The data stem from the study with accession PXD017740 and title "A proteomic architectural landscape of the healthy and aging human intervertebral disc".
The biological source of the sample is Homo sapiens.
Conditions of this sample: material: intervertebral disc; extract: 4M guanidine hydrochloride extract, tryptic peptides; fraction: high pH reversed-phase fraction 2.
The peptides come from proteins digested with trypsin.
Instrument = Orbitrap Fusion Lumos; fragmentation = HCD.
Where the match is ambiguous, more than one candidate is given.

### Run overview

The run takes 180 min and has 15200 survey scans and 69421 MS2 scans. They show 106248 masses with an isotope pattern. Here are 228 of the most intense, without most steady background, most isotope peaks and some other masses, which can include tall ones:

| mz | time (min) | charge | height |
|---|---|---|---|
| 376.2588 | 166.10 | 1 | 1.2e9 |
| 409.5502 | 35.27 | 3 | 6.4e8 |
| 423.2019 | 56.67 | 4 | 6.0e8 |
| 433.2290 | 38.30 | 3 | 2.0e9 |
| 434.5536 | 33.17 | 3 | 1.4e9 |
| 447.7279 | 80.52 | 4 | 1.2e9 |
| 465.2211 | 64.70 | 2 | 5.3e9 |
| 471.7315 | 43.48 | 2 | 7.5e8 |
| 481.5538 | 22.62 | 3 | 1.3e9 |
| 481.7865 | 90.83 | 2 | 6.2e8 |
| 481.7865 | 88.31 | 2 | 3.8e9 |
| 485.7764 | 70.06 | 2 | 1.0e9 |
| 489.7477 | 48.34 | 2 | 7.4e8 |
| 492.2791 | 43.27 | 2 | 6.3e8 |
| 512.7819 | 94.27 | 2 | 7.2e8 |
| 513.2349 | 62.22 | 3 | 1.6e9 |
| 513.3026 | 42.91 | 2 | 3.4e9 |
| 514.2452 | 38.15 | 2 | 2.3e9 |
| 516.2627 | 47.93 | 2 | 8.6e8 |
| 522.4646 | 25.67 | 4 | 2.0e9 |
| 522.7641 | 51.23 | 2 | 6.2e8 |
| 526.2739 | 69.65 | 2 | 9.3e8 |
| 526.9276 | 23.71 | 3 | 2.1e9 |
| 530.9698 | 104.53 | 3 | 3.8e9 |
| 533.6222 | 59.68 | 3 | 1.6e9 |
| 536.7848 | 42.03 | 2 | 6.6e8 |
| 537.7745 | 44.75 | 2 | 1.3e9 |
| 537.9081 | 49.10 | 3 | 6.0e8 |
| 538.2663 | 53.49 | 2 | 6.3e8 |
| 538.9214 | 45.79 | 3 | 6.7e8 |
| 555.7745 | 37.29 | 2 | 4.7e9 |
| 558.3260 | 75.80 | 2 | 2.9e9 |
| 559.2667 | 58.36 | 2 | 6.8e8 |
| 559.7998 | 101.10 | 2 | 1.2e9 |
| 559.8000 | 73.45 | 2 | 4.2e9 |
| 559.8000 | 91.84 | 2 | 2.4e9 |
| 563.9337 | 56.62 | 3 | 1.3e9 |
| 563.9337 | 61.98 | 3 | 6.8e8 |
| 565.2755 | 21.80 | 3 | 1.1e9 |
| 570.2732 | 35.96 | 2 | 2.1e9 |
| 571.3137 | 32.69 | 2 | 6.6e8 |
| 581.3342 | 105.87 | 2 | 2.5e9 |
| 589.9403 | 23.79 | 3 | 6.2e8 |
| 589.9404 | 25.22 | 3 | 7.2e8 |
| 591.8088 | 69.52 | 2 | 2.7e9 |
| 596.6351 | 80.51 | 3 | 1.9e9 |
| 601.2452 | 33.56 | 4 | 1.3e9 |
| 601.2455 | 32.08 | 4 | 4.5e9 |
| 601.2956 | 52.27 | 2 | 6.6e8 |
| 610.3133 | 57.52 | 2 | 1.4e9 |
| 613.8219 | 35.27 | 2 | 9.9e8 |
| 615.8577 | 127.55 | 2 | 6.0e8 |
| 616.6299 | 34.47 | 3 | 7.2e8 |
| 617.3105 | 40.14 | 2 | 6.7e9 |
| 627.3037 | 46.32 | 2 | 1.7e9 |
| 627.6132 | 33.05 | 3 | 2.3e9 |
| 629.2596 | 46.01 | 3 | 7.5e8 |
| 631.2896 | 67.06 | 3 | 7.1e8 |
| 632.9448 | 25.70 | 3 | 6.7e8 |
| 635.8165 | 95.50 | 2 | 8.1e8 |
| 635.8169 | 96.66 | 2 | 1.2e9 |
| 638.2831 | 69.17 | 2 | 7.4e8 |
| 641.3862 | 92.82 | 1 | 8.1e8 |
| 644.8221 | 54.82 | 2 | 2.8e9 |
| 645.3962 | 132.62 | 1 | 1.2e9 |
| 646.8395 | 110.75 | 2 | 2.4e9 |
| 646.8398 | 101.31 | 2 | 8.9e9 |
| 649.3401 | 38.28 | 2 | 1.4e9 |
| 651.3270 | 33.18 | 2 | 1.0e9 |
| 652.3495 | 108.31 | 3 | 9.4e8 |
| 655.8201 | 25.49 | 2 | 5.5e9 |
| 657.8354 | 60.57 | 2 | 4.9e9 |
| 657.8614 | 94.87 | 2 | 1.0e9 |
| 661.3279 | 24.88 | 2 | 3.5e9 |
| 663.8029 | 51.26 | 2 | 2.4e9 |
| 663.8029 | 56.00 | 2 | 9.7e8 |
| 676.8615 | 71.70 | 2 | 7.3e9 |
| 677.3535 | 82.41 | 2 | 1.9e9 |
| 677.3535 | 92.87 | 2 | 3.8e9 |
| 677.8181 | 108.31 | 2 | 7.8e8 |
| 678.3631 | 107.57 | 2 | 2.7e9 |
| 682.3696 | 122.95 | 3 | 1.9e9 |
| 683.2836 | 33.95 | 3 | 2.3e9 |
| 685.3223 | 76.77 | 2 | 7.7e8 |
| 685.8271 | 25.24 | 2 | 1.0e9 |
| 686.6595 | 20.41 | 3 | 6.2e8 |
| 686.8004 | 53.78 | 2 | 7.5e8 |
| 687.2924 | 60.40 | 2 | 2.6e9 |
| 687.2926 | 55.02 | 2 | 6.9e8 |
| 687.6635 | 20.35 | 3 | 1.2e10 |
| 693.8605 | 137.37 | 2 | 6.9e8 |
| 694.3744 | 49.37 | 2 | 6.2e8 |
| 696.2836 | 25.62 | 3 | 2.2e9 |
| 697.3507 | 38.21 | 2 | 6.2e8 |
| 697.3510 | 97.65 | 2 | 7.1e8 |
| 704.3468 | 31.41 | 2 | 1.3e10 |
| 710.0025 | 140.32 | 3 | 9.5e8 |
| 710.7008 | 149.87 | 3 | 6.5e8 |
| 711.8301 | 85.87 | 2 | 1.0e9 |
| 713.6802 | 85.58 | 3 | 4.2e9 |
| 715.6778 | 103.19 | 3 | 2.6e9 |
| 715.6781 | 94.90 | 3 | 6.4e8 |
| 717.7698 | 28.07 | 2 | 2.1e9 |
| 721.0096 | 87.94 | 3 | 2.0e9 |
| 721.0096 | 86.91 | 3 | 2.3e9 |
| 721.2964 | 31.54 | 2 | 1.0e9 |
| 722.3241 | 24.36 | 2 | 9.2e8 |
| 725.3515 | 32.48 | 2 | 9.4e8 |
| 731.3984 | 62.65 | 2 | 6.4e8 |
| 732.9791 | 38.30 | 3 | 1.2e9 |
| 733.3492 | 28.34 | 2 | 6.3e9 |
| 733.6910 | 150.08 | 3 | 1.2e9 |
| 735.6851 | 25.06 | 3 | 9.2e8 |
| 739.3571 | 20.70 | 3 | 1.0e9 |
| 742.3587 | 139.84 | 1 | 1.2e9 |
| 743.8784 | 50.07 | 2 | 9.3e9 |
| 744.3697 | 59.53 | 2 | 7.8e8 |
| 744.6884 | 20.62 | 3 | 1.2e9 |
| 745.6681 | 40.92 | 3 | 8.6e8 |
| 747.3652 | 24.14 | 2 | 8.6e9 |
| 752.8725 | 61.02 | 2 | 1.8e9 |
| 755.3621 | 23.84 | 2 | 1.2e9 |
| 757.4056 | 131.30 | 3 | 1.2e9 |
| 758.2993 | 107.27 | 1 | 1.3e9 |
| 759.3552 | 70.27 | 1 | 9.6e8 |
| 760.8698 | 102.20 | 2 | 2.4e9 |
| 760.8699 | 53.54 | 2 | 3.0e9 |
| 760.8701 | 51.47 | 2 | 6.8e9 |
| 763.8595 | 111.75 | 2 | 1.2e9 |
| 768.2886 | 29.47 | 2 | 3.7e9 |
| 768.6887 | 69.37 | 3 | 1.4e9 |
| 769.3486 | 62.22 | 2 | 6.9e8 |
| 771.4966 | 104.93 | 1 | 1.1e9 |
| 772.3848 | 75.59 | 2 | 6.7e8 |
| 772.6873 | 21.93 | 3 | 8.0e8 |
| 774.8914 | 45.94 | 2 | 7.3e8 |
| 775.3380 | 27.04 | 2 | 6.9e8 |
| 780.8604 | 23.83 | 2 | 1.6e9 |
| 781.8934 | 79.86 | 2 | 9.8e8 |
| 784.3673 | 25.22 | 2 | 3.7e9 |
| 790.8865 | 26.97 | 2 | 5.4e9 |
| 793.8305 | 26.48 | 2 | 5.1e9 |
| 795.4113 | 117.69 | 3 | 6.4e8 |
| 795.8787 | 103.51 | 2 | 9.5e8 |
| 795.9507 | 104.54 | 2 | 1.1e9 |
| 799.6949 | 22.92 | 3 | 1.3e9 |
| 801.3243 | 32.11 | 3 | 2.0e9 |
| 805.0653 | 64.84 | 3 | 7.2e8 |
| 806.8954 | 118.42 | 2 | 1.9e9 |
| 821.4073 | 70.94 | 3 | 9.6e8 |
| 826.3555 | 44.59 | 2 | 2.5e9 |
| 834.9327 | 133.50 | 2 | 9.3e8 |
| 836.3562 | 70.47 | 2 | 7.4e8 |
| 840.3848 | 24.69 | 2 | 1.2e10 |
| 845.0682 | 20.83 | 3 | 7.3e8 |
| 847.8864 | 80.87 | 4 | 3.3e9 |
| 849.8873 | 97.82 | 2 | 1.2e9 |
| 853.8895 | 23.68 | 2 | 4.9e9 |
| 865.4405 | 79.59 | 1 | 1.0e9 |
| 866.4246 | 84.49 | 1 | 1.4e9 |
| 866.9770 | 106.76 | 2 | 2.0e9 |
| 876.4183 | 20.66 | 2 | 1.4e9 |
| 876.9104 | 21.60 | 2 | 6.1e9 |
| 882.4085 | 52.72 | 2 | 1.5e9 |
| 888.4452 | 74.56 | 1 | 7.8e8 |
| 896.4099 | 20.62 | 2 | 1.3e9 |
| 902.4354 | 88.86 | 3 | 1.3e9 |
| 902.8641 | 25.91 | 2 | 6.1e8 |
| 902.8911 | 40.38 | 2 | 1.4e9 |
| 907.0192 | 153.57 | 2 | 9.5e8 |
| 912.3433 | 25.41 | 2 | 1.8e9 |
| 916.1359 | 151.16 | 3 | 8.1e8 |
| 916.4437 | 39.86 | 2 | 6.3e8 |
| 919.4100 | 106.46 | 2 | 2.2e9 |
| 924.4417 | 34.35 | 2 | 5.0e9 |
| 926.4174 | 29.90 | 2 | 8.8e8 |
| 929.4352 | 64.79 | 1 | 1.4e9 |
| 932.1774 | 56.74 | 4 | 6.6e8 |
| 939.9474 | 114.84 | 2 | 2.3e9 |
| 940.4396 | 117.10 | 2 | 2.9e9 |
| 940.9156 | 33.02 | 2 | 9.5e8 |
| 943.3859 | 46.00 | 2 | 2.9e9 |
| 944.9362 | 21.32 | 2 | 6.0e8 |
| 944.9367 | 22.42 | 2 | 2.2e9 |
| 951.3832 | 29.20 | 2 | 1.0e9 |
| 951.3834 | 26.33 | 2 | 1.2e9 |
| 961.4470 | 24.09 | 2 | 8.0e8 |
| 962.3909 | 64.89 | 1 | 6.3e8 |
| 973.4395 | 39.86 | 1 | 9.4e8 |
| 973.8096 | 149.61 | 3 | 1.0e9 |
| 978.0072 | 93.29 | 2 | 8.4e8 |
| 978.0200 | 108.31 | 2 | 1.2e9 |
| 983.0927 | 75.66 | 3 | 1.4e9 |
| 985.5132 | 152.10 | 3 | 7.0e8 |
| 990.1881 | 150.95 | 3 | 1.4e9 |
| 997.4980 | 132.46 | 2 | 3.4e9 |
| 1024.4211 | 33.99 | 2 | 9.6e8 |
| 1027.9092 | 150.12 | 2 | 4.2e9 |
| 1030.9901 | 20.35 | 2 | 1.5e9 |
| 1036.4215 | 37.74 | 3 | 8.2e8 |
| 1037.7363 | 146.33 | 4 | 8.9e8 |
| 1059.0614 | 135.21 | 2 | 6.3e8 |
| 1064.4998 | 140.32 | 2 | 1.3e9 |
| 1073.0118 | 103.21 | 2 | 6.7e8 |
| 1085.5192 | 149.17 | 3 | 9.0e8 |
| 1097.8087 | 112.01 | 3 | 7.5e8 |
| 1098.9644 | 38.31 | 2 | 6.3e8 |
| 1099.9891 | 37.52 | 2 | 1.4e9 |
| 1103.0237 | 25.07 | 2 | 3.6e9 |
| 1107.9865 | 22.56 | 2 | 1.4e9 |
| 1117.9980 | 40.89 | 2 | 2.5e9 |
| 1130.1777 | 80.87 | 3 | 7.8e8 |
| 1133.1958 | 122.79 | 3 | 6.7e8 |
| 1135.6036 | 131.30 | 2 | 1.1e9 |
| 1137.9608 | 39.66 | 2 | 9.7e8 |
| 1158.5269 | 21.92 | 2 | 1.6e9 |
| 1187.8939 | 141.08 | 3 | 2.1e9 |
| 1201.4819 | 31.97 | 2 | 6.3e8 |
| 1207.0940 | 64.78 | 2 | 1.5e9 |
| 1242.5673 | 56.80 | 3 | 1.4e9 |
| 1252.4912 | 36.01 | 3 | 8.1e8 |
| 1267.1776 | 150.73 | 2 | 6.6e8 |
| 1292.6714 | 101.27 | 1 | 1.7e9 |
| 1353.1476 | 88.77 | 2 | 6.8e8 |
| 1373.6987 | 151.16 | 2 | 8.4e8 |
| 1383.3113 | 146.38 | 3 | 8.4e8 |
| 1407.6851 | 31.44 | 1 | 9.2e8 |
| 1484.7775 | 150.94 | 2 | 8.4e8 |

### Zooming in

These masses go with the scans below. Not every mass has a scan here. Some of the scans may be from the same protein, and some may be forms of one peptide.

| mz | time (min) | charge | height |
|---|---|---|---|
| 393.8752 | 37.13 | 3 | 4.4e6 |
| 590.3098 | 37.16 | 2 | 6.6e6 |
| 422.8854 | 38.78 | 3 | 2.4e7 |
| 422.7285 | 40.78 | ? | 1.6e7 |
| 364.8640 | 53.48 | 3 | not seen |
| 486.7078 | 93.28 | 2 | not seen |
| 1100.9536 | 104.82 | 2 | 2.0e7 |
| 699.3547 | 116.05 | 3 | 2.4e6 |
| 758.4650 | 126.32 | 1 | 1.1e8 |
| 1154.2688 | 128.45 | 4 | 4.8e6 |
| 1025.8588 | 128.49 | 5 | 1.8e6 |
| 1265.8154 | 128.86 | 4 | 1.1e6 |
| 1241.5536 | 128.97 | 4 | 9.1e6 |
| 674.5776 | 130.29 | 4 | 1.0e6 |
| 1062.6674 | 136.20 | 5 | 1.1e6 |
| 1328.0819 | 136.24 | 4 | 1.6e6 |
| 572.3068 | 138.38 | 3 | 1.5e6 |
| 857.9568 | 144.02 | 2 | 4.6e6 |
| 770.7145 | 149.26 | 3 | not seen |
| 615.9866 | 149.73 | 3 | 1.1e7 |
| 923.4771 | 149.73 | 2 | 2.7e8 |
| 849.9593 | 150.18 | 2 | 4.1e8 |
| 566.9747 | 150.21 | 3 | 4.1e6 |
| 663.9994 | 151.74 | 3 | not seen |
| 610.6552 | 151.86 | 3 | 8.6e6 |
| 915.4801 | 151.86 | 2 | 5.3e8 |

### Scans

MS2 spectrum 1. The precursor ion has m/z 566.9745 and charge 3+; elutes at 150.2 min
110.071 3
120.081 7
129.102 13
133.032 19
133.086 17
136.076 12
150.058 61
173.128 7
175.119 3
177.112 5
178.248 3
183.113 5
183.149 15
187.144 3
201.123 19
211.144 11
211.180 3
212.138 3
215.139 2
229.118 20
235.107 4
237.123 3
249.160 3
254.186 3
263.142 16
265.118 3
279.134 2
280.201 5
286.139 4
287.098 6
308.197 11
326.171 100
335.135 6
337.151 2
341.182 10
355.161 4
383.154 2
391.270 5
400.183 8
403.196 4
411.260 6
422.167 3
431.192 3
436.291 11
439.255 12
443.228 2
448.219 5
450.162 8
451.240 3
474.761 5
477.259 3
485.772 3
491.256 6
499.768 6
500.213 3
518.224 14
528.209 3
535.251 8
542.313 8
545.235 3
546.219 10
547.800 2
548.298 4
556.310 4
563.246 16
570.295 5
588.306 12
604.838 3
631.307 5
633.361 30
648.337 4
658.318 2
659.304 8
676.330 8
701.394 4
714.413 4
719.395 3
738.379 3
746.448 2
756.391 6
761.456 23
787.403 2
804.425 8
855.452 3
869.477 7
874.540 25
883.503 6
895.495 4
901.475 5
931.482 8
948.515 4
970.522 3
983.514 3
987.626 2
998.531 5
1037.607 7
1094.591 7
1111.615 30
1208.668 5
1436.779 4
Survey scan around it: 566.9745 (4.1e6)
Peak annotations: y1 +M (150.058), y2 +L (263.142), y4 +LD (491.256), y5 +P (588.306), y6 +I (701.394), y8 +PP (895.495), b2 +LD (229.118), b3 +G (286.139), b4 +N (400.183), b5 +Y (563.246), b6 +L (676.330), b7 +K (804.425), b8 +P (901.475), b8 2+ (451.240), b9 +P (998.531), b9 2+ (499.768), b10 +I (1111.615), b10 2+ (556.310), b11 +P (1208.668), b11 2+ (604.838), b13 +LD (1436.779), y5-H2O (570.295), b4-NH3 (383.154), b5-H2O (545.235), b5-NH3 (546.219), b6-H2O (658.318), b6-NH3 (659.304), b7-NH3 (787.403), b10-NH3 (1094.591), b10-NH3 2+ (547.800), a2 (201.123), a5 (535.251), a6 (648.337), internal-DGN (287.098), internal-PPI (308.197), internal-PLD (326.171), internal-GNY (335.135), internal-LKPP (436.291), internal-IPLD (439.255), internal-GNYL (448.219), internal-DGNY (450.162), internal-PPIPLD (633.361), imm Y (136.076)
Peptide call: LDGNYLKPPIPLDLM (very high, 99%)

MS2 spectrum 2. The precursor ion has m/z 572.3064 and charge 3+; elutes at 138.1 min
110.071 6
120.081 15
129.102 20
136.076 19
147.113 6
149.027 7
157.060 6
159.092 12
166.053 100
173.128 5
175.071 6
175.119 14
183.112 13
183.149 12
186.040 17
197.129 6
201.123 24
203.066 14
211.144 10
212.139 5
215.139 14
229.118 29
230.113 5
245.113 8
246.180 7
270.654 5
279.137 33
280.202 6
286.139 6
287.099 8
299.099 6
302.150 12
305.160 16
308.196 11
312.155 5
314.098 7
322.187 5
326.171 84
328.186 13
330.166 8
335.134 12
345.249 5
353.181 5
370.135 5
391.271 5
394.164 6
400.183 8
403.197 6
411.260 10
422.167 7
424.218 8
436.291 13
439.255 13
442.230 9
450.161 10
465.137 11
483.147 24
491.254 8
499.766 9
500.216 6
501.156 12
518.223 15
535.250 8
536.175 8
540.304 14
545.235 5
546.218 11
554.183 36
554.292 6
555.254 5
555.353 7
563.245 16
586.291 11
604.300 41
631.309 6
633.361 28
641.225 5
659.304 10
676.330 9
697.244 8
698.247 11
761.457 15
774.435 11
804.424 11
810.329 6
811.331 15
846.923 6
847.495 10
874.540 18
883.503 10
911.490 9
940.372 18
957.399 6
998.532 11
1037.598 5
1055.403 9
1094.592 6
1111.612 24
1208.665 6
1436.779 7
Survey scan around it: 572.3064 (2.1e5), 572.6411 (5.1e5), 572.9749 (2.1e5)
Compared with scan 1, the neutral mass is about 16.00 Da heavier. Recurring here: that scan's b5, b6, b7, b9, b9 2+, b10, b11 and b13. Shifted by that mass: that scan's y1 to 166.053, y2 to 279.137, y5 to 604.300, y8 to 911.490.
Peak annotations: y1 +M(+15.99) (166.053), y2 +L (279.137), y3 +D (394.164), y5 +PL (604.300), y8 +PPI (911.490), b2 +LD (229.118), b3 +G (286.139), b4 +N (400.183), b5 +Y (563.245), b6 +L (676.330), b7 +K (804.424), b9 +PP (998.532), b9 2+ (499.766), b10 +I (1111.612), b11 +P (1208.665), b13 +LD (1436.779), y2-CH4SO (215.139), y3-CH4SO (330.166), y5-CH4SO (540.304), y5-H2O (586.291), y8-CH4SO (847.495), b5-H2O (545.235), b5-NH3 (546.218), b6-NH3 (659.304), b9-NH3 2+ (491.254), b10-NH3 (1094.592), a2 (201.123), a5 (535.250), internal-DGN (287.099), internal-PPI (308.196), internal-PLD (326.171), internal-GNY (335.134), internal-LKPP (436.291), internal-IPLD (439.255), internal-DGNY (450.161), internal-PPIPLD (633.361), imm Y (136.076)
Peptide call: LDGNYLKPPIPLDLM(+15.99) (very high, 99%)

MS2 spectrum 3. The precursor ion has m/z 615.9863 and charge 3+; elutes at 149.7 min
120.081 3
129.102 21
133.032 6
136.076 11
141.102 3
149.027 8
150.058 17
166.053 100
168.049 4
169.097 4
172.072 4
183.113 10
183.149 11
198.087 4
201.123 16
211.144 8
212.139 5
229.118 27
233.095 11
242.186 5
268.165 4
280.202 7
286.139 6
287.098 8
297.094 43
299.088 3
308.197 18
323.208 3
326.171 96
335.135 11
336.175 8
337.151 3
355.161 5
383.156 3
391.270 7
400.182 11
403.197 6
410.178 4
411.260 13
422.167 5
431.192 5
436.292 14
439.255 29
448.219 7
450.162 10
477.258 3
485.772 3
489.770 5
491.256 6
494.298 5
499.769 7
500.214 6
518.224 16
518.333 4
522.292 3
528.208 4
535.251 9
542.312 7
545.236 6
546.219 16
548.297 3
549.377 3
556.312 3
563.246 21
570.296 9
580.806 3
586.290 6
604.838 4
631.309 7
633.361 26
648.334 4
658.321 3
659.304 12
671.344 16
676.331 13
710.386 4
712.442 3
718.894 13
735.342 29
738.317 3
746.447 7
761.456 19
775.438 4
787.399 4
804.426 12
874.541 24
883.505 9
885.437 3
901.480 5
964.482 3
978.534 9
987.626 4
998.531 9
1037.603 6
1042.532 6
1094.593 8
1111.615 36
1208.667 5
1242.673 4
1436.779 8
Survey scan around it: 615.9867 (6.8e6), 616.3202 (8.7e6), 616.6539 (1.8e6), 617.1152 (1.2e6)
Against scan 2, the neutral mass is about 131.04 Da heavier. The peaks in common include scan 2's b6, b7, b9, b9 2+, b10, b11, b13 and y1. Moved by the same mass: that scan's y2 to 410.178 (y3 here), y5 to 735.342 (y6 here), y8 to 1042.532 (y9 here).
Peak annotations: y1 +M(+15.99) (166.053), y2 +M (297.094), y3 +L (410.178), y6 +PLD (735.342), y9 +PPI (1042.532), b2 +LD (229.118), b3 +G (286.139), b4 +N (400.182), b5 +Y (563.246), b6 +L (676.331), b7 +K (804.426), b8 +P (901.480), b9 +P (998.531), b9 2+ (499.769), b10 +I (1111.615), b10 2+ (556.312), b11 +P (1208.667), b11 2+ (604.838), b13 +LD (1436.779), b13 2+ (718.894), b14 2+ +L (775.438), y2-CH4SO (233.095), y6-CH4SO (671.344), y9-CH4SO (978.534), b4-NH3 (383.156), b5-H2O (545.236), b5-NH3 (546.219), b6-H2O (658.321), b6-NH3 (659.304), b7-NH3 (787.399), b9-NH3 2+ (491.256), b10-NH3 (1094.593), b13-NH3 2+ (710.386), a2 (201.123), a5 (535.251), a6 (648.334), internal-GN (172.072), internal-PI-CO (183.149), internal-PI (211.144), internal-LK (242.186), internal-DGN (287.098), internal-PPI (308.197), internal-KPP (323.208), internal-PLD (326.171), internal-GNY (335.135), internal-LKPP (436.292), internal-IPLD (439.255), internal-GNYL (448.219), internal-DGNY (450.162), internal-PPIPL (518.333), internal-PLDLM (570.296), internal-PPIPLD (633.361), imm Y (136.076)
Peptide call: LDGNYLKPPIPLDLMM(+15.99) (high, 95%)

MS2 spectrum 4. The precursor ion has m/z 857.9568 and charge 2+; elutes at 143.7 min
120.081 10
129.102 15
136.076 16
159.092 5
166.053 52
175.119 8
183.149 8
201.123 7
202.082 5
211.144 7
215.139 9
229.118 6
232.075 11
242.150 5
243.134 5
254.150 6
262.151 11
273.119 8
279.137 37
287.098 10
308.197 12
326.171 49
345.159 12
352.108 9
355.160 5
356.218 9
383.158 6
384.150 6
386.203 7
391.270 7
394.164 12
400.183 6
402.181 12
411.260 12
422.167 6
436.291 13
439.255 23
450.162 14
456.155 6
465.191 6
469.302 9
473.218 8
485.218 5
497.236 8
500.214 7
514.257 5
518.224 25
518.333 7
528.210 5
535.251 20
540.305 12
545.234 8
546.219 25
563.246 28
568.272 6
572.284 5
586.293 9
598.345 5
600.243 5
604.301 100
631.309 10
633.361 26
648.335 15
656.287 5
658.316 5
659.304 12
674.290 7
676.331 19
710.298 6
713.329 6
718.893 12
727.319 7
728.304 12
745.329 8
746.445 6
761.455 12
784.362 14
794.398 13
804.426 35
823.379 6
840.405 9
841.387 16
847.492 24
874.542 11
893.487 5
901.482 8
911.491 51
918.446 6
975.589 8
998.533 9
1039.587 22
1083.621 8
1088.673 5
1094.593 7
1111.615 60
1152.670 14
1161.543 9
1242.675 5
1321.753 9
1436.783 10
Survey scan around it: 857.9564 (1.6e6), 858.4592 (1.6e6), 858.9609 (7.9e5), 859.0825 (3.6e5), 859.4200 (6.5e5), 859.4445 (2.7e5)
Same neutral mass as scan 2, in a different charge state, but 6 min later. Shared peaks include scan 2's b9, b10, b13, y1, y2, y3, y5 and y8.
Peak annotations: y1 +M(+15.99) (166.053), y2 +L (279.137), y3 +D (394.164), y5 +PL (604.301), y8 +PPI (911.491), y9 +K (1039.587), y10 +L (1152.670), b2 +LD (229.118), b4 +GN (400.183), b5 +Y (563.246), b6 +L (676.331), b7 +K (804.426), b8 +P (901.482), b9 +P (998.533), b10 +I (1111.615), b12 +PL (1321.753), b13 +D (1436.783), b13 2+ (718.893), y2-CH4SO (215.139), y5-CH4SO (540.305), y5-H2O (586.293), y8-CH4SO (847.492), y8-H2O (893.487), y9-CH4SO (975.589), y10-CH4SO (1088.673), b4-NH3 (383.158), b5-H2O (545.234), b5-NH3 (546.219), b6-H2O (658.316), b6-NH3 (659.304), b10-NH3 (1094.593), a2 (201.123), a5 (535.251), a6 (648.335), a10 (1083.621), internal-PI-CO (183.149), internal-PI (211.144), internal-DGN (287.098), internal-PPI (308.197), internal-PLD (326.171), internal-LKPP (436.291), internal-IPLD (439.255), internal-DGNY (450.162), internal-PPIPL (518.333), internal-PPIPLD (633.361), imm Y (136.076)
Peptide call: LDGNYLKPPIPLDLM(+15.99) (very high, 99%)

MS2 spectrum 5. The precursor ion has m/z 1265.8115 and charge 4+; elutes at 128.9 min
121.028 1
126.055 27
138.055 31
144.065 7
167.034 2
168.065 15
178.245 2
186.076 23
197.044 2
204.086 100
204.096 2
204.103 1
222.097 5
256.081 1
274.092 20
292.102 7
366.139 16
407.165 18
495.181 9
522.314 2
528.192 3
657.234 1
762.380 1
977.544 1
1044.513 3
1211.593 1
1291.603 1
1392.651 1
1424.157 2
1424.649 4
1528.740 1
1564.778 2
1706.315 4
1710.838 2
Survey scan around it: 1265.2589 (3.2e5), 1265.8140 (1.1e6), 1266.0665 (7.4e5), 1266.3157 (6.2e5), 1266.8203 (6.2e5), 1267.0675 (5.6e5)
Peak annotations: none
Peptide call: unassigned

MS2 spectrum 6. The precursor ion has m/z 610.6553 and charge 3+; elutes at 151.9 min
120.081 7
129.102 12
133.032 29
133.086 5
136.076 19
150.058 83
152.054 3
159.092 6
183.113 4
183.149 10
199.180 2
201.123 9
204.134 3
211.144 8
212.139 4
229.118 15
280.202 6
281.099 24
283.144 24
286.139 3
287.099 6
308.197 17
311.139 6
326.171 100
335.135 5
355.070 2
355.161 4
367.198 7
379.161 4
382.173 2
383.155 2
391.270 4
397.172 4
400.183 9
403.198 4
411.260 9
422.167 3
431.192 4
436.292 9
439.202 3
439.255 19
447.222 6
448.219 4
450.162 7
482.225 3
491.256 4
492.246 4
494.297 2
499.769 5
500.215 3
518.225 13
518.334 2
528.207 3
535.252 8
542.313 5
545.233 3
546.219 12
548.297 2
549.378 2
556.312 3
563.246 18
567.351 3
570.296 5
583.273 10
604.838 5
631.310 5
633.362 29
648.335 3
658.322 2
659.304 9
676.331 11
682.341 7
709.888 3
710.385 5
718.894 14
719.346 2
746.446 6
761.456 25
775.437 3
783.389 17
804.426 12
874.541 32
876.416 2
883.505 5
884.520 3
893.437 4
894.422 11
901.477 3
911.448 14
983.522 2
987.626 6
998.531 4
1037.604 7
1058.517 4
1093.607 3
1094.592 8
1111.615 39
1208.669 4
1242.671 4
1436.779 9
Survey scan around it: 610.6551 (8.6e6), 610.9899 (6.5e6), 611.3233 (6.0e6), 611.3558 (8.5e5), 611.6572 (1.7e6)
Relative to scan 3, this peptide measures about 15.99 Da lighter. Recurring here: that scan's b9 2+, b10, b10 2+, b11, b11 2+, b13, b13 2+ and b14 2+. Moved by the same mass: scan 3's y1 to 150.058, y2 to 281.099, y6 to 719.346.
Peak annotations: y1 +M (150.058), y2 +M (281.099), y6 (719.346), b2 +LD (229.118), b3 +G (286.139), b4 +N (400.183), b5 +Y (563.246), b6 +L (676.331), b7 +K (804.426), b8 +P (901.477), b9 +P (998.531), b9 2+ (499.769), b10 +I (1111.615), b10 2+ (556.312), b11 +P (1208.669), b11 2+ (604.838), b13 +LD (1436.779), b13 2+ (718.894), b14 2+ +L (775.437), b4-H2O (382.173), b4-NH3 (383.155), b5-H2O (545.233), b5-NH3 (546.219), b6-H2O (658.322), b6-NH3 (659.304), b9-NH3 2+ (491.256), b10-H2O (1093.607), b10-NH3 (1094.592), b13-H2O 2+ (709.888), b13-NH3 2+ (710.385), a2 (201.123), a5 (535.252), a6 (648.335), internal-DGN (287.099), internal-PPI (308.197), internal-PLD (326.171), internal-GNY (335.135), internal-LKPP (436.292), internal-IPLD (439.255), internal-GNYL (448.219), internal-DGNY (450.162), internal-PPIPL (518.334), internal-PLDLM (570.296), internal-PPIPLD (633.362), imm Y (136.076)
Peptide call: LDGNYLKPPIPLDLMM (very high, 99%)

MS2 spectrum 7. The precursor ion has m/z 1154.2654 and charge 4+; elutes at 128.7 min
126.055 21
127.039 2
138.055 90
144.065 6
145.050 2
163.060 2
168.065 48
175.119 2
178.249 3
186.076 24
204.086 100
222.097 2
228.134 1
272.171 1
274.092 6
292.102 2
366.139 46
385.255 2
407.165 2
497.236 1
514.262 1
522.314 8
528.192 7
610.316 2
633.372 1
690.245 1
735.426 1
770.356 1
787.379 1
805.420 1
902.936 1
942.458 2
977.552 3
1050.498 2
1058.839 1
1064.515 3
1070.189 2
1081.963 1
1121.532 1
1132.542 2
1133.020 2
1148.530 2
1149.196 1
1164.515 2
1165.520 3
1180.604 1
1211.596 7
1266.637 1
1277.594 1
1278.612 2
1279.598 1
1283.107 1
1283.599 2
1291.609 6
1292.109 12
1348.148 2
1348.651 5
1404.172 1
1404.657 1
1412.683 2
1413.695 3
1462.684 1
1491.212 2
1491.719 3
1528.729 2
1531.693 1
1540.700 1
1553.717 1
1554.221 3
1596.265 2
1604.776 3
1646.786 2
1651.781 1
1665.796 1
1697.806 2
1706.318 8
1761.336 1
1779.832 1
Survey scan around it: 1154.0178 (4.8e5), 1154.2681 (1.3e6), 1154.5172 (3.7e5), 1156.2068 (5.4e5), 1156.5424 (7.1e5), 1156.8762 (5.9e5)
Peak annotations: y1 +R (175.119), y4 +PHL (522.314), y6 +NV (735.426), y8 +LE (977.552), y11 +SSD (1266.637), y13 +DF (1528.729), y14 +H (1665.796), y16 2+ +AF (942.458), y21 2+ (1211.596), y22 2+ +C(+57.02) (1291.609), y23 2+ +I (1348.148), y26 2+ +GTQ (1491.212), b2 +IN (228.134), b5 +GTQ (514.262), b7 +IC(+57.02) (787.379), b5-NH3 (497.236), b6-NH3 (610.316), b7-NH3 (770.356), HexNAc fragment (138.055), HexNAc fragment (144.065), HexNAc-2H2O (168.065), HexNAc-H2O (186.076), HexNAc (204.086), HexHexNAc (366.139), Hex2HexNAc (528.192), Y0 3+ (1070.189), Y0 2+ (1604.776), Y1 2+ (1706.318), y22 2+ 13C (1292.109), y23 2+ 13C (1348.651), y26 2+ 13C (1491.719)
Peptide call: INGTQIC(+57.02)PNDLVAFHDFSSDLENVPHLR with an N-glycan of about 1403 Da, composition not settled, taking the precursor as the M+2 isotope peak (high, 90%)

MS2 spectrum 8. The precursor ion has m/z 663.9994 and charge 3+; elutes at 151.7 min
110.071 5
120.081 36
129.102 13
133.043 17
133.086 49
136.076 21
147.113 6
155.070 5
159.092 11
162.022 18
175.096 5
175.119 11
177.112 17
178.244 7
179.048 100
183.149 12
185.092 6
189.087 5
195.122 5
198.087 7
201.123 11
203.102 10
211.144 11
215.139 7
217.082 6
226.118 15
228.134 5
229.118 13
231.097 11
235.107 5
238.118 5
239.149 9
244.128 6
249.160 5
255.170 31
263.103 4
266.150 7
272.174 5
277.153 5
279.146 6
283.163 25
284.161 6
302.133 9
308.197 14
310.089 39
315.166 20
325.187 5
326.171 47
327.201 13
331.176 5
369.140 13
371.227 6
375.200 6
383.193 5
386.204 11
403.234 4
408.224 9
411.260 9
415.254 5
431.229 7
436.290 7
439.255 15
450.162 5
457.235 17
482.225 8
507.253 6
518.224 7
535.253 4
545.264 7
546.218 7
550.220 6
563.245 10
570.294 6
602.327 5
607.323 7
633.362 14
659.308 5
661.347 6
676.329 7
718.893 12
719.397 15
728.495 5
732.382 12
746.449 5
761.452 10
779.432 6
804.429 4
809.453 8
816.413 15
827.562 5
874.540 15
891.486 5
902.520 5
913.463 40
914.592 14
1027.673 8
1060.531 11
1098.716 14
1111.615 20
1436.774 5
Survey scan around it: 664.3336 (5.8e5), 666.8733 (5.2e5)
Against scan 6, this peptide measures about 160.03 Da heavier. Shared peaks include scan 6's b2, b5, b6, b7, b10, b13 and b13 2+. Shifted by that mass: that scan's y1 to 310.089 (y2 here).
Peak annotations: y1 +C(+57.02) (179.048), y2 +M (310.089), b2 +LD (229.118), b5 +GNY (563.245), b6 +L (676.329), b7 +K (804.429), b10 +PPI (1111.615), b13 +PLD (1436.774), b13 2+ (718.893), b5-NH3 (546.218), b6-NH3 (659.308), a2 (201.123), a5 (535.253), internal-PPI (308.197), internal-PLD (326.171), internal-LKPP (436.290), internal-IPLD (439.255), internal-DGNY (450.162), internal-PLDLM (570.294), internal-PPIPLD (633.362), imm C(cam) (133.043), imm Y (136.076), b13 2+ 13C (719.397)
Peptide call: LDGNYLKPPIPLDLMMC(+57.02) (very high, 99%)

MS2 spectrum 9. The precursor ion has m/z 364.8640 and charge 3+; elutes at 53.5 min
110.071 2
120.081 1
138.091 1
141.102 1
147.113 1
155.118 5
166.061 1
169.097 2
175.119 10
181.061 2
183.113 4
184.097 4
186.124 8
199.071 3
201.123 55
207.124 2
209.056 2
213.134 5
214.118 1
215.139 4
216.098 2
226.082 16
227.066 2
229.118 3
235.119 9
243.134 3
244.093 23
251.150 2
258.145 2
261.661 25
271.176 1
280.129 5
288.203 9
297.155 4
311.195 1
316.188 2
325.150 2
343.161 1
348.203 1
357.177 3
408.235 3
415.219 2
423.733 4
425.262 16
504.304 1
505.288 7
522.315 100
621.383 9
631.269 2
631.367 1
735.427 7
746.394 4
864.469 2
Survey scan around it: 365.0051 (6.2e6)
Peak annotations: y1 +R (175.119), y2 +L (288.203), y3 +H (425.262), y3 2+ (213.134), y4 +P (522.315), y4 2+ (261.661), y5 +V (621.383), y5 2+ (311.195), y6 +N (735.427), y7 +E (864.469), b2 +DL (229.118), y2-NH3 (271.176), y3-NH3 (408.235), y4-H2O (504.304), y4-NH3 (505.288), y7-H2O 2+ (423.733), a2 (201.123), internal-NV-CO (186.124), internal-PH-CO (207.124), internal-NV (214.118), internal-LE-CO (215.139), internal-EN-CO (216.098), internal-EN-H2O (226.082), internal-PH (235.119), internal-LE (243.134), internal-EN (244.093), internal-HL (251.150), internal-ENV-H2O (325.150), internal-ENV (343.161), internal-PHL (348.203), internal-LEN (357.177), imm H (110.071)
Peptide call: DLENVPHLR (very high, 99%)

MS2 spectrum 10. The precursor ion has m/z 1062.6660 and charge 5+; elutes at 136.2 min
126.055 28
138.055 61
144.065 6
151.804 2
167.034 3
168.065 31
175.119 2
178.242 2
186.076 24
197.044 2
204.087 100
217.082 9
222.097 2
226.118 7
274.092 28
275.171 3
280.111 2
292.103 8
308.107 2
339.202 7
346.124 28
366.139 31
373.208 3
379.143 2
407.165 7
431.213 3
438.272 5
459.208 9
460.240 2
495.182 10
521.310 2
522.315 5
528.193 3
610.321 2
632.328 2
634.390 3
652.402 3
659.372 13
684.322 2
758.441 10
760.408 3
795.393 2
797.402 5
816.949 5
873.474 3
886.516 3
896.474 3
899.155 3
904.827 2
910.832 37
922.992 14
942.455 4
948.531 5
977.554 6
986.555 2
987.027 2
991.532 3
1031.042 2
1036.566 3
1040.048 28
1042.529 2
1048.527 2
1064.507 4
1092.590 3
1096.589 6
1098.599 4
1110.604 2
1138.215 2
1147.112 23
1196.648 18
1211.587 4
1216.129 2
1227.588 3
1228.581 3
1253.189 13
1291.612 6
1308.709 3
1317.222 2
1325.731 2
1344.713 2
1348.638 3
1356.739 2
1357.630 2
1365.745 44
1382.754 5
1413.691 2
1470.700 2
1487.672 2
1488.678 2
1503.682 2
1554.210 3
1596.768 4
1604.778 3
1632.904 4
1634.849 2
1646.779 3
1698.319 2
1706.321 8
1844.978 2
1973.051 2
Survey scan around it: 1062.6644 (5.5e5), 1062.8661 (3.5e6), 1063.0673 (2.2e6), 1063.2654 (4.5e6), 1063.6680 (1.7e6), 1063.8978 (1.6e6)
Peak annotations: y1 +R (175.119), y4 +PHL (522.315), y8 (977.554), y9 +D (1092.590), y12 +FSS (1413.691), y16 2+ (942.455), y18 2+ +LV (1048.527), y21 2+ +PND (1211.587), y22 2+ +C(+57.02) (1291.612), b6-NH3 (610.321), b22-H2O 2+ (1228.581), HexNAc fragment (138.055), HexNAc fragment (144.065), HexNAc-2H2O (168.065), HexNAc-H2O (186.076), HexNAc (204.087), NeuAc-H2O (274.092), NeuAc (292.103), HexHexNAc (366.139), Hex2HexNAc (528.193), Y0 2+ (1604.778), Y1 2+ (1706.321)
Peptide call: INGTQIC(+57.02)PNDLVAFHDFSSDLENVPHLR with an N-glycan of about 2101 Da, composition not settled (high, 90%)

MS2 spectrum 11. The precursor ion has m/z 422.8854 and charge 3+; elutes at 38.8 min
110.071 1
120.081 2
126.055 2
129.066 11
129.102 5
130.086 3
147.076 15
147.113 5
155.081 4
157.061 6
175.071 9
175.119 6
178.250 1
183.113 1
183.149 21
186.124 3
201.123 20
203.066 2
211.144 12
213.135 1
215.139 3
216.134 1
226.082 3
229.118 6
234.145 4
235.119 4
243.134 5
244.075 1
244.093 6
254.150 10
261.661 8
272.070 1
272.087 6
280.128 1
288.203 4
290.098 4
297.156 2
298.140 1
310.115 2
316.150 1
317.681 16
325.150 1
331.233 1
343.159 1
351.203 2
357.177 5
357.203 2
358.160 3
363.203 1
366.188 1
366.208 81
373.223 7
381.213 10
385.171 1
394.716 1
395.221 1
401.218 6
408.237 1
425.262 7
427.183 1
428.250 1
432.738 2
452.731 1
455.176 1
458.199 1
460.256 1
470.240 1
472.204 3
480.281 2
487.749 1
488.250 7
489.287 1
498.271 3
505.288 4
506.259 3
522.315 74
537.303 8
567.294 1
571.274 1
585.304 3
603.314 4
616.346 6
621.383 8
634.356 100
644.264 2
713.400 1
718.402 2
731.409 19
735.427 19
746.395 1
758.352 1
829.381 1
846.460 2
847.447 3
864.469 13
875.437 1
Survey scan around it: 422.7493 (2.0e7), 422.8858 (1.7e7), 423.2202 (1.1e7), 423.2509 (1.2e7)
Relative to scan 9, this peptide measures about 174.06 Da heavier. Shared peaks include that scan's y2, y3, y3 2+, y4, y4 2+, y5, y6 and y7.
Peak annotations: y1 +R (175.119), y2 +L (288.203), y3 +H (425.262), y3 2+ (213.135), y4 +P (522.315), y4 2+ (261.661), y5 +V (621.383), y6 +N (735.427), y7 +E (864.469), y7 2+ (432.738), b2 +SS (175.071), b3 +D (290.098), y3-NH3 (408.237), y4-NH3 (505.288), y6-NH3 (718.402), y7-H2O (846.460), y7-NH3 (847.447), b2-H2O (157.061), b3-H2O (272.087), b4-H2O (385.171), a2 (147.076), internal-SDL-H2O (298.140), internal-SDL (316.150), internal-ENV-H2O (325.150), internal-ENV (343.159), internal-LEN (357.177), internal-DLE (358.160), internal-DLEN (472.204), imm H (110.071)
Peptide call: SSDLENVPHLR (very high, 99%)

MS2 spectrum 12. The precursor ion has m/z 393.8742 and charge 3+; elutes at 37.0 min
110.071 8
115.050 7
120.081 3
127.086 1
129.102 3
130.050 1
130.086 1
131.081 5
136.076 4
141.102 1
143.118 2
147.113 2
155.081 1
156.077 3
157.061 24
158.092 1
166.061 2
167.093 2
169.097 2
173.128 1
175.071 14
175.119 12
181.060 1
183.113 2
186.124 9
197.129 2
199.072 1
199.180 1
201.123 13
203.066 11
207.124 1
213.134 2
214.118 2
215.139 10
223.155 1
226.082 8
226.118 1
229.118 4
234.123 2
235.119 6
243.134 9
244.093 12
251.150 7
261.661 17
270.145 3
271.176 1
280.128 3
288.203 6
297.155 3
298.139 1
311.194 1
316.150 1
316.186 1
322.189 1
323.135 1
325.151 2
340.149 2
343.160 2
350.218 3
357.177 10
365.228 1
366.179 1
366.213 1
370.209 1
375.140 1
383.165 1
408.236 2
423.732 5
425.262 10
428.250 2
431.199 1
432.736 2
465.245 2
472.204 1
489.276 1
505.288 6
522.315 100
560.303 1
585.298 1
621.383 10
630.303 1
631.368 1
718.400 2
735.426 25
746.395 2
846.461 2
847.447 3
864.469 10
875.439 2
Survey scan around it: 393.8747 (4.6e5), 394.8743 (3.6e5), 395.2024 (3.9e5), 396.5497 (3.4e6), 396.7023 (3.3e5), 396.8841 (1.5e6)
Relative to scan 9, the neutral mass is about 87.03 Da heavier. Shared peaks include that scan's y3, y3 2+, y4, y4 2+, y5, y5 2+, y6 and y7. Shifted by that mass: that scan's b2 to 316.150 (b3 here).
Peak annotations: y1 +R (175.119), y2 +L (288.203), y3 +H (425.262), y3 2+ (213.134), y4 +P (522.315), y4 2+ (261.661), y5 +V (621.383), y5 2+ (311.194), y6 +N (735.426), y7 +E (864.469), y7 2+ (432.736), y8 2+ +L (489.276), b2 +SD (203.066), b3 +L (316.150), y1-NH3 (158.092), y2-NH3 (271.176), y3-NH3 (408.236), y4-NH3 (505.288), y6-NH3 (718.400), y7-H2O (846.461), y7-NH3 (847.447), y7-H2O 2+ (423.732), b3-H2O (298.139), a2 (175.071), internal-NV-CO (186.124), internal-VP (197.129), internal-DL-CO (201.123), internal-PH-CO (207.124), internal-NV (214.118), internal-LE-CO (215.139), internal-HL-CO (223.155), internal-EN-H2O (226.082), internal-DL (229.118), internal-PH (235.119), internal-LE (243.134), internal-EN (244.093), internal-HL (251.150), internal-ENV-H2O (325.151), internal-ENV (343.160), internal-LEN (357.177), internal-DLEN (472.204), imm H (110.071)
Peptide call: SDLENVPHLR (very high, 99%)

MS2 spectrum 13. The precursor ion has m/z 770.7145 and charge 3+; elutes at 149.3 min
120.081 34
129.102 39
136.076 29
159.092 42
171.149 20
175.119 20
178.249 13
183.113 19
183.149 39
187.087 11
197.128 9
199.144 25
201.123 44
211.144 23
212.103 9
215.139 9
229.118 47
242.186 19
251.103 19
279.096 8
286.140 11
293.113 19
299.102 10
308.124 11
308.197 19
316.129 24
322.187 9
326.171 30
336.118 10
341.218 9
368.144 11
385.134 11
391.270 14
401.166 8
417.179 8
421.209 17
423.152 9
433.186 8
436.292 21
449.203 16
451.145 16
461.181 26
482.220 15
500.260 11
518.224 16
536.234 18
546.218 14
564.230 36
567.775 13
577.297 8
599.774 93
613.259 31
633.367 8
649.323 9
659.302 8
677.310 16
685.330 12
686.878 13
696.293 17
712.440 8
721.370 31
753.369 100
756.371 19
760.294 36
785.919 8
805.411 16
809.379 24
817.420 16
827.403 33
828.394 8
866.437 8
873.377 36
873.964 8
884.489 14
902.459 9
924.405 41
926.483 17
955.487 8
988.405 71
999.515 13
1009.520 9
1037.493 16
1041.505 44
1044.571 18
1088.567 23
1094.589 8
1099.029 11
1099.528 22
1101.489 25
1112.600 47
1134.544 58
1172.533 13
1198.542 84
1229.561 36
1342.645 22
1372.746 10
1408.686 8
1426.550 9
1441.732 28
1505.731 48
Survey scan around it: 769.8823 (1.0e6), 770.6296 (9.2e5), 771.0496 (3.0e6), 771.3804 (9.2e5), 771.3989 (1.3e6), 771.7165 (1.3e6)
Peak annotations: y1 +R (175.119), y2 +F (322.187), y3 +C(+57.02) (482.220), y4 +M (613.259), y5 +M(+15.99) (760.294), y6 +L (873.377), y7 +D (988.405), y8 +L (1101.489), y9 +P (1198.542), y9 2+ (599.774), y11 +PI (1408.686), y12 +P (1505.731), y12 2+ (753.369), y13 2+ +K (817.420), y14 2+ +L (873.964), y15 2+ +Y (955.487), y18 2+ +DGN(+0.98) (1099.029), b2 +LD (229.118), b3 +G (286.140), b4 +N(+0.98) (401.166), b5 +Y (564.230), b6 +L (677.310), b7 +K (805.411), b8 +P (902.459), b9 +P (999.515), b9 2+ (500.260), b10 +I (1112.600), y5-CH4SO (696.293), y6-CH4SO (809.379), y7-CH4SO (924.405), y8-CH4SO (1037.493), y9-CH4SO (1134.544), y9-CH4SO 2+ (567.775), y12-CH4SO (1441.732), y12-CH4SO 2+ (721.370), b5-H2O (546.218), b6-H2O (659.302), b10-H2O (1094.589), a2 (201.123), a5 (536.234), a6 (649.323), internal-PI-CO (183.149), internal-PI (211.144), internal-LK (242.186), internal-N(+0.98)Y-CO (251.103), internal-N(+0.98)Y (279.096), internal-PPI (308.197), internal-PLD (326.171), internal-GN(+0.98)Y (336.118), internal-LKPP (436.292), internal-GN(+0.98)YL (449.203), internal-DGN(+0.98)Y (451.145), imm F (120.081), imm Y (136.076), y18 2+ 13C (1099.528)
Peptide call: LDGN(+0.98)YLKPPIPLDLM(+15.99)MC(+57.02)FR (high, 95%)

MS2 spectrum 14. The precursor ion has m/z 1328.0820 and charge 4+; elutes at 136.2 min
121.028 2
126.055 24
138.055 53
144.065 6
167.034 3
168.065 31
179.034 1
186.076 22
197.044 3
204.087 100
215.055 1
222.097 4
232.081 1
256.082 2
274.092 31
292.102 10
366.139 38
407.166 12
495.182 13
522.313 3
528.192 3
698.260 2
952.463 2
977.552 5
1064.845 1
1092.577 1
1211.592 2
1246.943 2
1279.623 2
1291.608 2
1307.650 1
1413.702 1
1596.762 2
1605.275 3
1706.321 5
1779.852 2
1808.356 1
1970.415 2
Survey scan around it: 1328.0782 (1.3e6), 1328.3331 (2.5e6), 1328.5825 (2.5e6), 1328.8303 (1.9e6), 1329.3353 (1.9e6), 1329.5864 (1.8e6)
Peak annotations: none
Peptide call: none found

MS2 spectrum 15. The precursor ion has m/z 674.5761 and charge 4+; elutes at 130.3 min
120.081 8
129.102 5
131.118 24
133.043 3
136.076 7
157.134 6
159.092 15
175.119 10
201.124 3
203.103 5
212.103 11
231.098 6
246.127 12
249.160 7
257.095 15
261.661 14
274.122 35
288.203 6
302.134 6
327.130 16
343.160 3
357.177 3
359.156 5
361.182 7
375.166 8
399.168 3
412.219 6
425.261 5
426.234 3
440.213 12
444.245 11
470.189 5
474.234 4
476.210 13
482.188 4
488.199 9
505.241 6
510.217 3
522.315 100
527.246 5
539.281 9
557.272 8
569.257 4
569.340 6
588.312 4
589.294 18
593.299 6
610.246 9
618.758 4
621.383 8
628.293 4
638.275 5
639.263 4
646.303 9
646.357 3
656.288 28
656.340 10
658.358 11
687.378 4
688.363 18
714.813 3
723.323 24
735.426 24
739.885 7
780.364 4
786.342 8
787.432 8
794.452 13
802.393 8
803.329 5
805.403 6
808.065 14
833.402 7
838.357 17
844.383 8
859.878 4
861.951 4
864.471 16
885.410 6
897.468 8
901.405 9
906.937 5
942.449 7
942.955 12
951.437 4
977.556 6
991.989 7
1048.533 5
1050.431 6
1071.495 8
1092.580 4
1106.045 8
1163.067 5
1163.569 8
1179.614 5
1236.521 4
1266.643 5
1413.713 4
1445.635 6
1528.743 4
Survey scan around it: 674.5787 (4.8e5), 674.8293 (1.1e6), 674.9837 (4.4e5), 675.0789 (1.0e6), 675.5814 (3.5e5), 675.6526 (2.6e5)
Relative to scan 11, this peptide measures about 1428.64 Da heavier. Recurring here: scan 11's y1, y2, y3, y4, y4 2+, y5, y6 and y7.
Peak annotations: y1 +R (175.119), y2 +L (288.203), y3 +H (425.261), y4 +P (522.315), y4 2+ (261.661), y5 +V (621.383), y6 +N (735.426), y7 +E (864.471), y8 +L (977.556), y9 +D (1092.580), y10 +S (1179.614), y11 +S (1266.643), y12 +F (1413.713), y13 +D (1528.743), y14 2+ +H (833.402), y15 2+ +F (906.937), y16 2+ +A (942.449), y17 2+ +V (991.989), y18 2+ +L (1048.533), y19 2+ +D (1106.045), y20 2+ +N (1163.067), y21 3+ +P (808.065), y22 4+ +C(+57.02) (646.303), b2 +IC(+57.02) (274.122), b15 2+ (859.878), a2 (246.127), internal-PND (327.130), internal-NDL (343.160), internal-LEN (357.177), internal-PNDL (440.213), internal-PNDLV (539.281), imm F (120.081), imm C(cam) (133.043), y16 2+ 13C (942.955), y20 2+ 13C (1163.569)
Peptide call: IC(+57.02)PNDLVAFHDFSSDLENVPHLR (very high, 99%)

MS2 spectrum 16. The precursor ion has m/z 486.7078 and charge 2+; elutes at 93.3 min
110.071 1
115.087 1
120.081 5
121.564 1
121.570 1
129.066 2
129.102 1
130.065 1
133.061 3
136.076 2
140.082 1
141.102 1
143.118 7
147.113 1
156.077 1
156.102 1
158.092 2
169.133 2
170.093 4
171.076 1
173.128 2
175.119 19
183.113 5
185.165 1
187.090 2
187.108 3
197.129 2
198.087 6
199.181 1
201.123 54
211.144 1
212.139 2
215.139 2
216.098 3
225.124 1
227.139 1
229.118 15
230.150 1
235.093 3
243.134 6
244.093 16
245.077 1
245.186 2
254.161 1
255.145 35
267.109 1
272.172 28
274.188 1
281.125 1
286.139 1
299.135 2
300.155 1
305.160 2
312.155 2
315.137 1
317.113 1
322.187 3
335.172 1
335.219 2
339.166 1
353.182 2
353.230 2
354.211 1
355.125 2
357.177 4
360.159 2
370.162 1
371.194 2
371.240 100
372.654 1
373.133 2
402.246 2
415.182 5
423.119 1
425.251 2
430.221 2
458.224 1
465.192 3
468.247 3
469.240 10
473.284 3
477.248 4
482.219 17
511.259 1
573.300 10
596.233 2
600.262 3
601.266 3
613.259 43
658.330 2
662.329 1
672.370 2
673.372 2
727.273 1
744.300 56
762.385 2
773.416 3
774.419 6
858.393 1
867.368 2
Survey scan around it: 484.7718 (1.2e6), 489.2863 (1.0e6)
Relative to scan 13, this peptide measures about 1337.72 Da lighter. Recurring here: that scan's y1, y2, y3 and y4.
Peak annotations: y1 +R (175.119), y2 +F (322.187), y3 +C(+57.02) (482.219), y4 +M (613.259), y5 +M (744.300), y5 2+ (372.654), b2 +DL (229.118), b3 +M (360.159), y1-NH3 (158.092), y2-NH3 (305.160), y3-NH3 (465.192), y4-NH3 (596.233), y5-NH3 (727.273), a2 (201.123), internal-MMC(+57.02) (423.119), imm F (120.081)
Peptide call: DLMMC(+57.02)FR (very high, 98%)

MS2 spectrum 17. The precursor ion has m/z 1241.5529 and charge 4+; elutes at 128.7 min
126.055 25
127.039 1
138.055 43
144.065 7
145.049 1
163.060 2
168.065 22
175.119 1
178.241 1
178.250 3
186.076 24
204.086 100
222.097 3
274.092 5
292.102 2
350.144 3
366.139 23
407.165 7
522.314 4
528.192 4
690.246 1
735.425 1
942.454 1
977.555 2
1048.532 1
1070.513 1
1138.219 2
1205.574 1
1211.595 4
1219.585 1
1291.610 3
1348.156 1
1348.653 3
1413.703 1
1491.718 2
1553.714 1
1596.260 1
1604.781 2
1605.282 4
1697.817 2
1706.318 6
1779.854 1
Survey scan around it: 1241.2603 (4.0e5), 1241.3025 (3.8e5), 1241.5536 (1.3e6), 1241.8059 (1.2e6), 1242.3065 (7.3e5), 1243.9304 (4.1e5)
Peak annotations: y1 +R (175.119), y4 +PHL (522.314), y6 +NV (735.425), y8 +LE (977.555), y12 (1413.703), y16 2+ (942.454), y18 2+ +LV (1048.532), y21 2+ +PND (1211.595), y22 2+ +C(+57.02) (1291.610), y23 2+ +I (1348.156), HexNAc fragment (138.055), HexNAc fragment (144.065), HexNAc-2H2O (168.065), HexNAc-H2O (186.076), HexNAc (204.086), HexHexNAc (366.139), Hex2HexNAc (528.192), Y2 3+ (1205.574), Y0 2+ (1604.781), Y1 2+ (1706.318), y23 2+ 13C (1348.653), Y0 2+ 13C (1605.282)
Peptide call: INGTQIC(+57.02)PNDLVAFHDFSSDLENVPHLR, glycosylated (about 1753 Da of glycan, composition uncertain), taking the precursor as the M+2 isotope peak (high, 90%)

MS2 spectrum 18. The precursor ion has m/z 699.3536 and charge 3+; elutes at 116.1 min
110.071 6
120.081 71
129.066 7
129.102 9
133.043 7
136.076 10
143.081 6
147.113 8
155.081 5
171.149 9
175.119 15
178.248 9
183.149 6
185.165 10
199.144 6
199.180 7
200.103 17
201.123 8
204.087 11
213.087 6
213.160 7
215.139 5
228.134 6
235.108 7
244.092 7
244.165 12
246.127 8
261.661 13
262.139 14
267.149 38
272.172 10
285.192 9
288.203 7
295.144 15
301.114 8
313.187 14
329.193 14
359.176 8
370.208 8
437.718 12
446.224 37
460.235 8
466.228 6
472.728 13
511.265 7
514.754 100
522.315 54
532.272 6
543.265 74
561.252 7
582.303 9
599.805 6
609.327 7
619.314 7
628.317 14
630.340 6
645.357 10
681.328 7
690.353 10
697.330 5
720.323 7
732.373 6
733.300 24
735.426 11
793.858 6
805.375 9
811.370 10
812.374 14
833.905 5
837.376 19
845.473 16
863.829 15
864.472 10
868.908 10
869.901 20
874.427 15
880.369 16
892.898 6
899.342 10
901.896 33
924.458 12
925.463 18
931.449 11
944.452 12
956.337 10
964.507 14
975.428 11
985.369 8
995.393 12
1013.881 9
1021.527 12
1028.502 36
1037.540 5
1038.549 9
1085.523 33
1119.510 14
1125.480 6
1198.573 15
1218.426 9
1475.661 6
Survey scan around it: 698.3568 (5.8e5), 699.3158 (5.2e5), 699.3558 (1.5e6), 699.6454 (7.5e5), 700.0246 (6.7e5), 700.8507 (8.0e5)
Compared with scan 15, this peptide measures about 599.24 Da lighter. The peaks in common include scan 15's y1, y2, y4, y4 2+, y6 and y7.
Peak annotations: y1 +R (175.119), y2 +L (288.203), y4 +PH (522.315), y4 2+ (261.661), y6 +NV (735.426), y7 +E (864.472), b2 +LV (213.160), b10 (1119.510), b12 2+ +LE (681.328), a2 (185.165), imm H (110.071), imm F (120.081)
Peptide call: LVAFHDFSSDLENVPHLR (moderate, 80%)

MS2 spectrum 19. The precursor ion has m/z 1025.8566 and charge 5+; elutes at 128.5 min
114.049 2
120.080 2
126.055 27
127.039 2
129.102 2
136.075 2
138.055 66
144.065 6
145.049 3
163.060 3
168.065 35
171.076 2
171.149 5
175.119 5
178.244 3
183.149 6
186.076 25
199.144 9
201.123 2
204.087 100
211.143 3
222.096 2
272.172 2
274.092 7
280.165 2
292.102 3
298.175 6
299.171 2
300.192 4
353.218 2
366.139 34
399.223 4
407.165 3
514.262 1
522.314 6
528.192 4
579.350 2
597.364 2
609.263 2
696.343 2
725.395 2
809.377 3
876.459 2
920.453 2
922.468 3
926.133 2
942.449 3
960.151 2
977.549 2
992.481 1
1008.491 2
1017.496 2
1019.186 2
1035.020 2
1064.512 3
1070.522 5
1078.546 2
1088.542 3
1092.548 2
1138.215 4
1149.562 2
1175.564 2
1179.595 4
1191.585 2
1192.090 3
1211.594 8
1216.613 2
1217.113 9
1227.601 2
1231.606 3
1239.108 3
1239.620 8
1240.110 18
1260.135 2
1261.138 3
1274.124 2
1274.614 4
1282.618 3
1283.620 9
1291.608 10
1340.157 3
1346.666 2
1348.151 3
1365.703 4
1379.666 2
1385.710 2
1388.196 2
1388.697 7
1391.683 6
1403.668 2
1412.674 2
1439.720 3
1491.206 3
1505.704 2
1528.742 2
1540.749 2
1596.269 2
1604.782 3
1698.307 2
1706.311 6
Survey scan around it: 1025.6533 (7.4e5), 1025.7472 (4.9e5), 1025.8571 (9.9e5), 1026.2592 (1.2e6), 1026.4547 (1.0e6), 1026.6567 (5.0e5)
Peak annotations: y1 +R (175.119), y4 +PHL (522.314), y8 (977.549), y13 (1528.742), y16 2+ +AFH (942.449), y21 2+ (1211.594), y22 2+ +C(+57.02) (1291.608), y23 2+ +I (1348.151), y26 2+ +GTQ (1491.206), b5 (514.262), y24-NH3 2+ (1403.668), b13-NH3 (1379.666), HexNAc fragment (138.055), HexNAc fragment (144.065), HexNAc-2H2O (168.065), HexNAc-H2O (186.076), HexNAc (204.087), HexHexNAc (366.139), Hex2HexNAc (528.192), Y0 2+ (1604.782), Y1 2+ (1706.311), internal-DLVA (399.223), imm F (120.080)
Peptide call: INGTQIC(+57.02)PNDLVAFHDFSSDLENVPHLR carrying about 1915 Da of N-glycan of unsettled composition, taking the precursor as the M+2 isotope peak (high, 90%)

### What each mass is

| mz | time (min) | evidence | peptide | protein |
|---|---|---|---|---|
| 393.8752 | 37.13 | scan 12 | SDLENVPHLR | PRELP |
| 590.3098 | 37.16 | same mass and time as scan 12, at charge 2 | SDLENVPHLR | PRELP |
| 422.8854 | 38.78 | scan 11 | SSDLENVPHLR | PRELP |
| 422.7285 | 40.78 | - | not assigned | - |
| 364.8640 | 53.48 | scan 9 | DLENVPHLR | PRELP |
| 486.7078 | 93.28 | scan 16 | DLMMC(+57.02)FR | PRELP |
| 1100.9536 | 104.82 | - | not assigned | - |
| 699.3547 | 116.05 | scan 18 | LVAFHDFSSDLENVPHLR (uncertain) | PRELP, if the peptide is right |
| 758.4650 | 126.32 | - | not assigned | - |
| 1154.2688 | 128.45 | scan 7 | INGTQIC(+57.02)PNDLVAFHDFSSDLENVPHLR plus an N-glycan near 1403 Da; its composition is open, taking the precursor as the M+2 isotope peak | PRELP |
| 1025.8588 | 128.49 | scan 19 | INGTQIC(+57.02)PNDLVAFHDFSSDLENVPHLR carrying about 1915 Da of N-glycan of unsettled composition, taking the precursor as the M+2 isotope peak | PRELP |
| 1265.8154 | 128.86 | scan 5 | not assigned | - |
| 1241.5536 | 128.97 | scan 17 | INGTQIC(+57.02)PNDLVAFHDFSSDLENVPHLR, glycosylated (about 1753 Da of glycan, composition uncertain), taking the precursor as the M+2 isotope peak | PRELP |
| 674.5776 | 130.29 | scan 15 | IC(+57.02)PNDLVAFHDFSSDLENVPHLR | PRELP |
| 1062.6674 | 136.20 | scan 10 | INGTQIC(+57.02)PNDLVAFHDFSSDLENVPHLR with an N-glycan of about 2101 Da, composition not settled | PRELP |
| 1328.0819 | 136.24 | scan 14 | not assigned | - |
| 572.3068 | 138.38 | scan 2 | LDGNYLKPPIPLDLM(+15.99) | PRELP |
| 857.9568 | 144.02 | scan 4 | LDGNYLKPPIPLDLM(+15.99) | PRELP |
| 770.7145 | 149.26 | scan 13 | LDGN(+0.98)YLKPPIPLDLM(+15.99)MC(+57.02)FR | PRELP |
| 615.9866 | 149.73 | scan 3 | LDGNYLKPPIPLDLMM(+15.99) | PRELP |
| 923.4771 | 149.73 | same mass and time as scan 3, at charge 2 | LDGNYLKPPIPLDLMM(+15.99) | PRELP |
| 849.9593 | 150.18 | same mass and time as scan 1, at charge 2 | LDGNYLKPPIPLDLM | PRELP |
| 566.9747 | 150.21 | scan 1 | LDGNYLKPPIPLDLM | PRELP |
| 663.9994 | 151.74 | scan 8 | LDGNYLKPPIPLDLMMC(+57.02) | PRELP |
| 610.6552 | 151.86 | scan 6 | LDGNYLKPPIPLDLMM | PRELP |
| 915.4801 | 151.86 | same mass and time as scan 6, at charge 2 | LDGNYLKPPIPLDLMM | PRELP |

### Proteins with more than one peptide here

- Scans 1, 2, 3, 4, 6, 7, 8, 9, 10, 11, 12, 13, 15, 16, 17 and 19: 10 peptides of Prolargin (PRELP, P51888). These scans cover residues 326-353 and 357-375 of its 382 residues. Scan 18 may belong here too.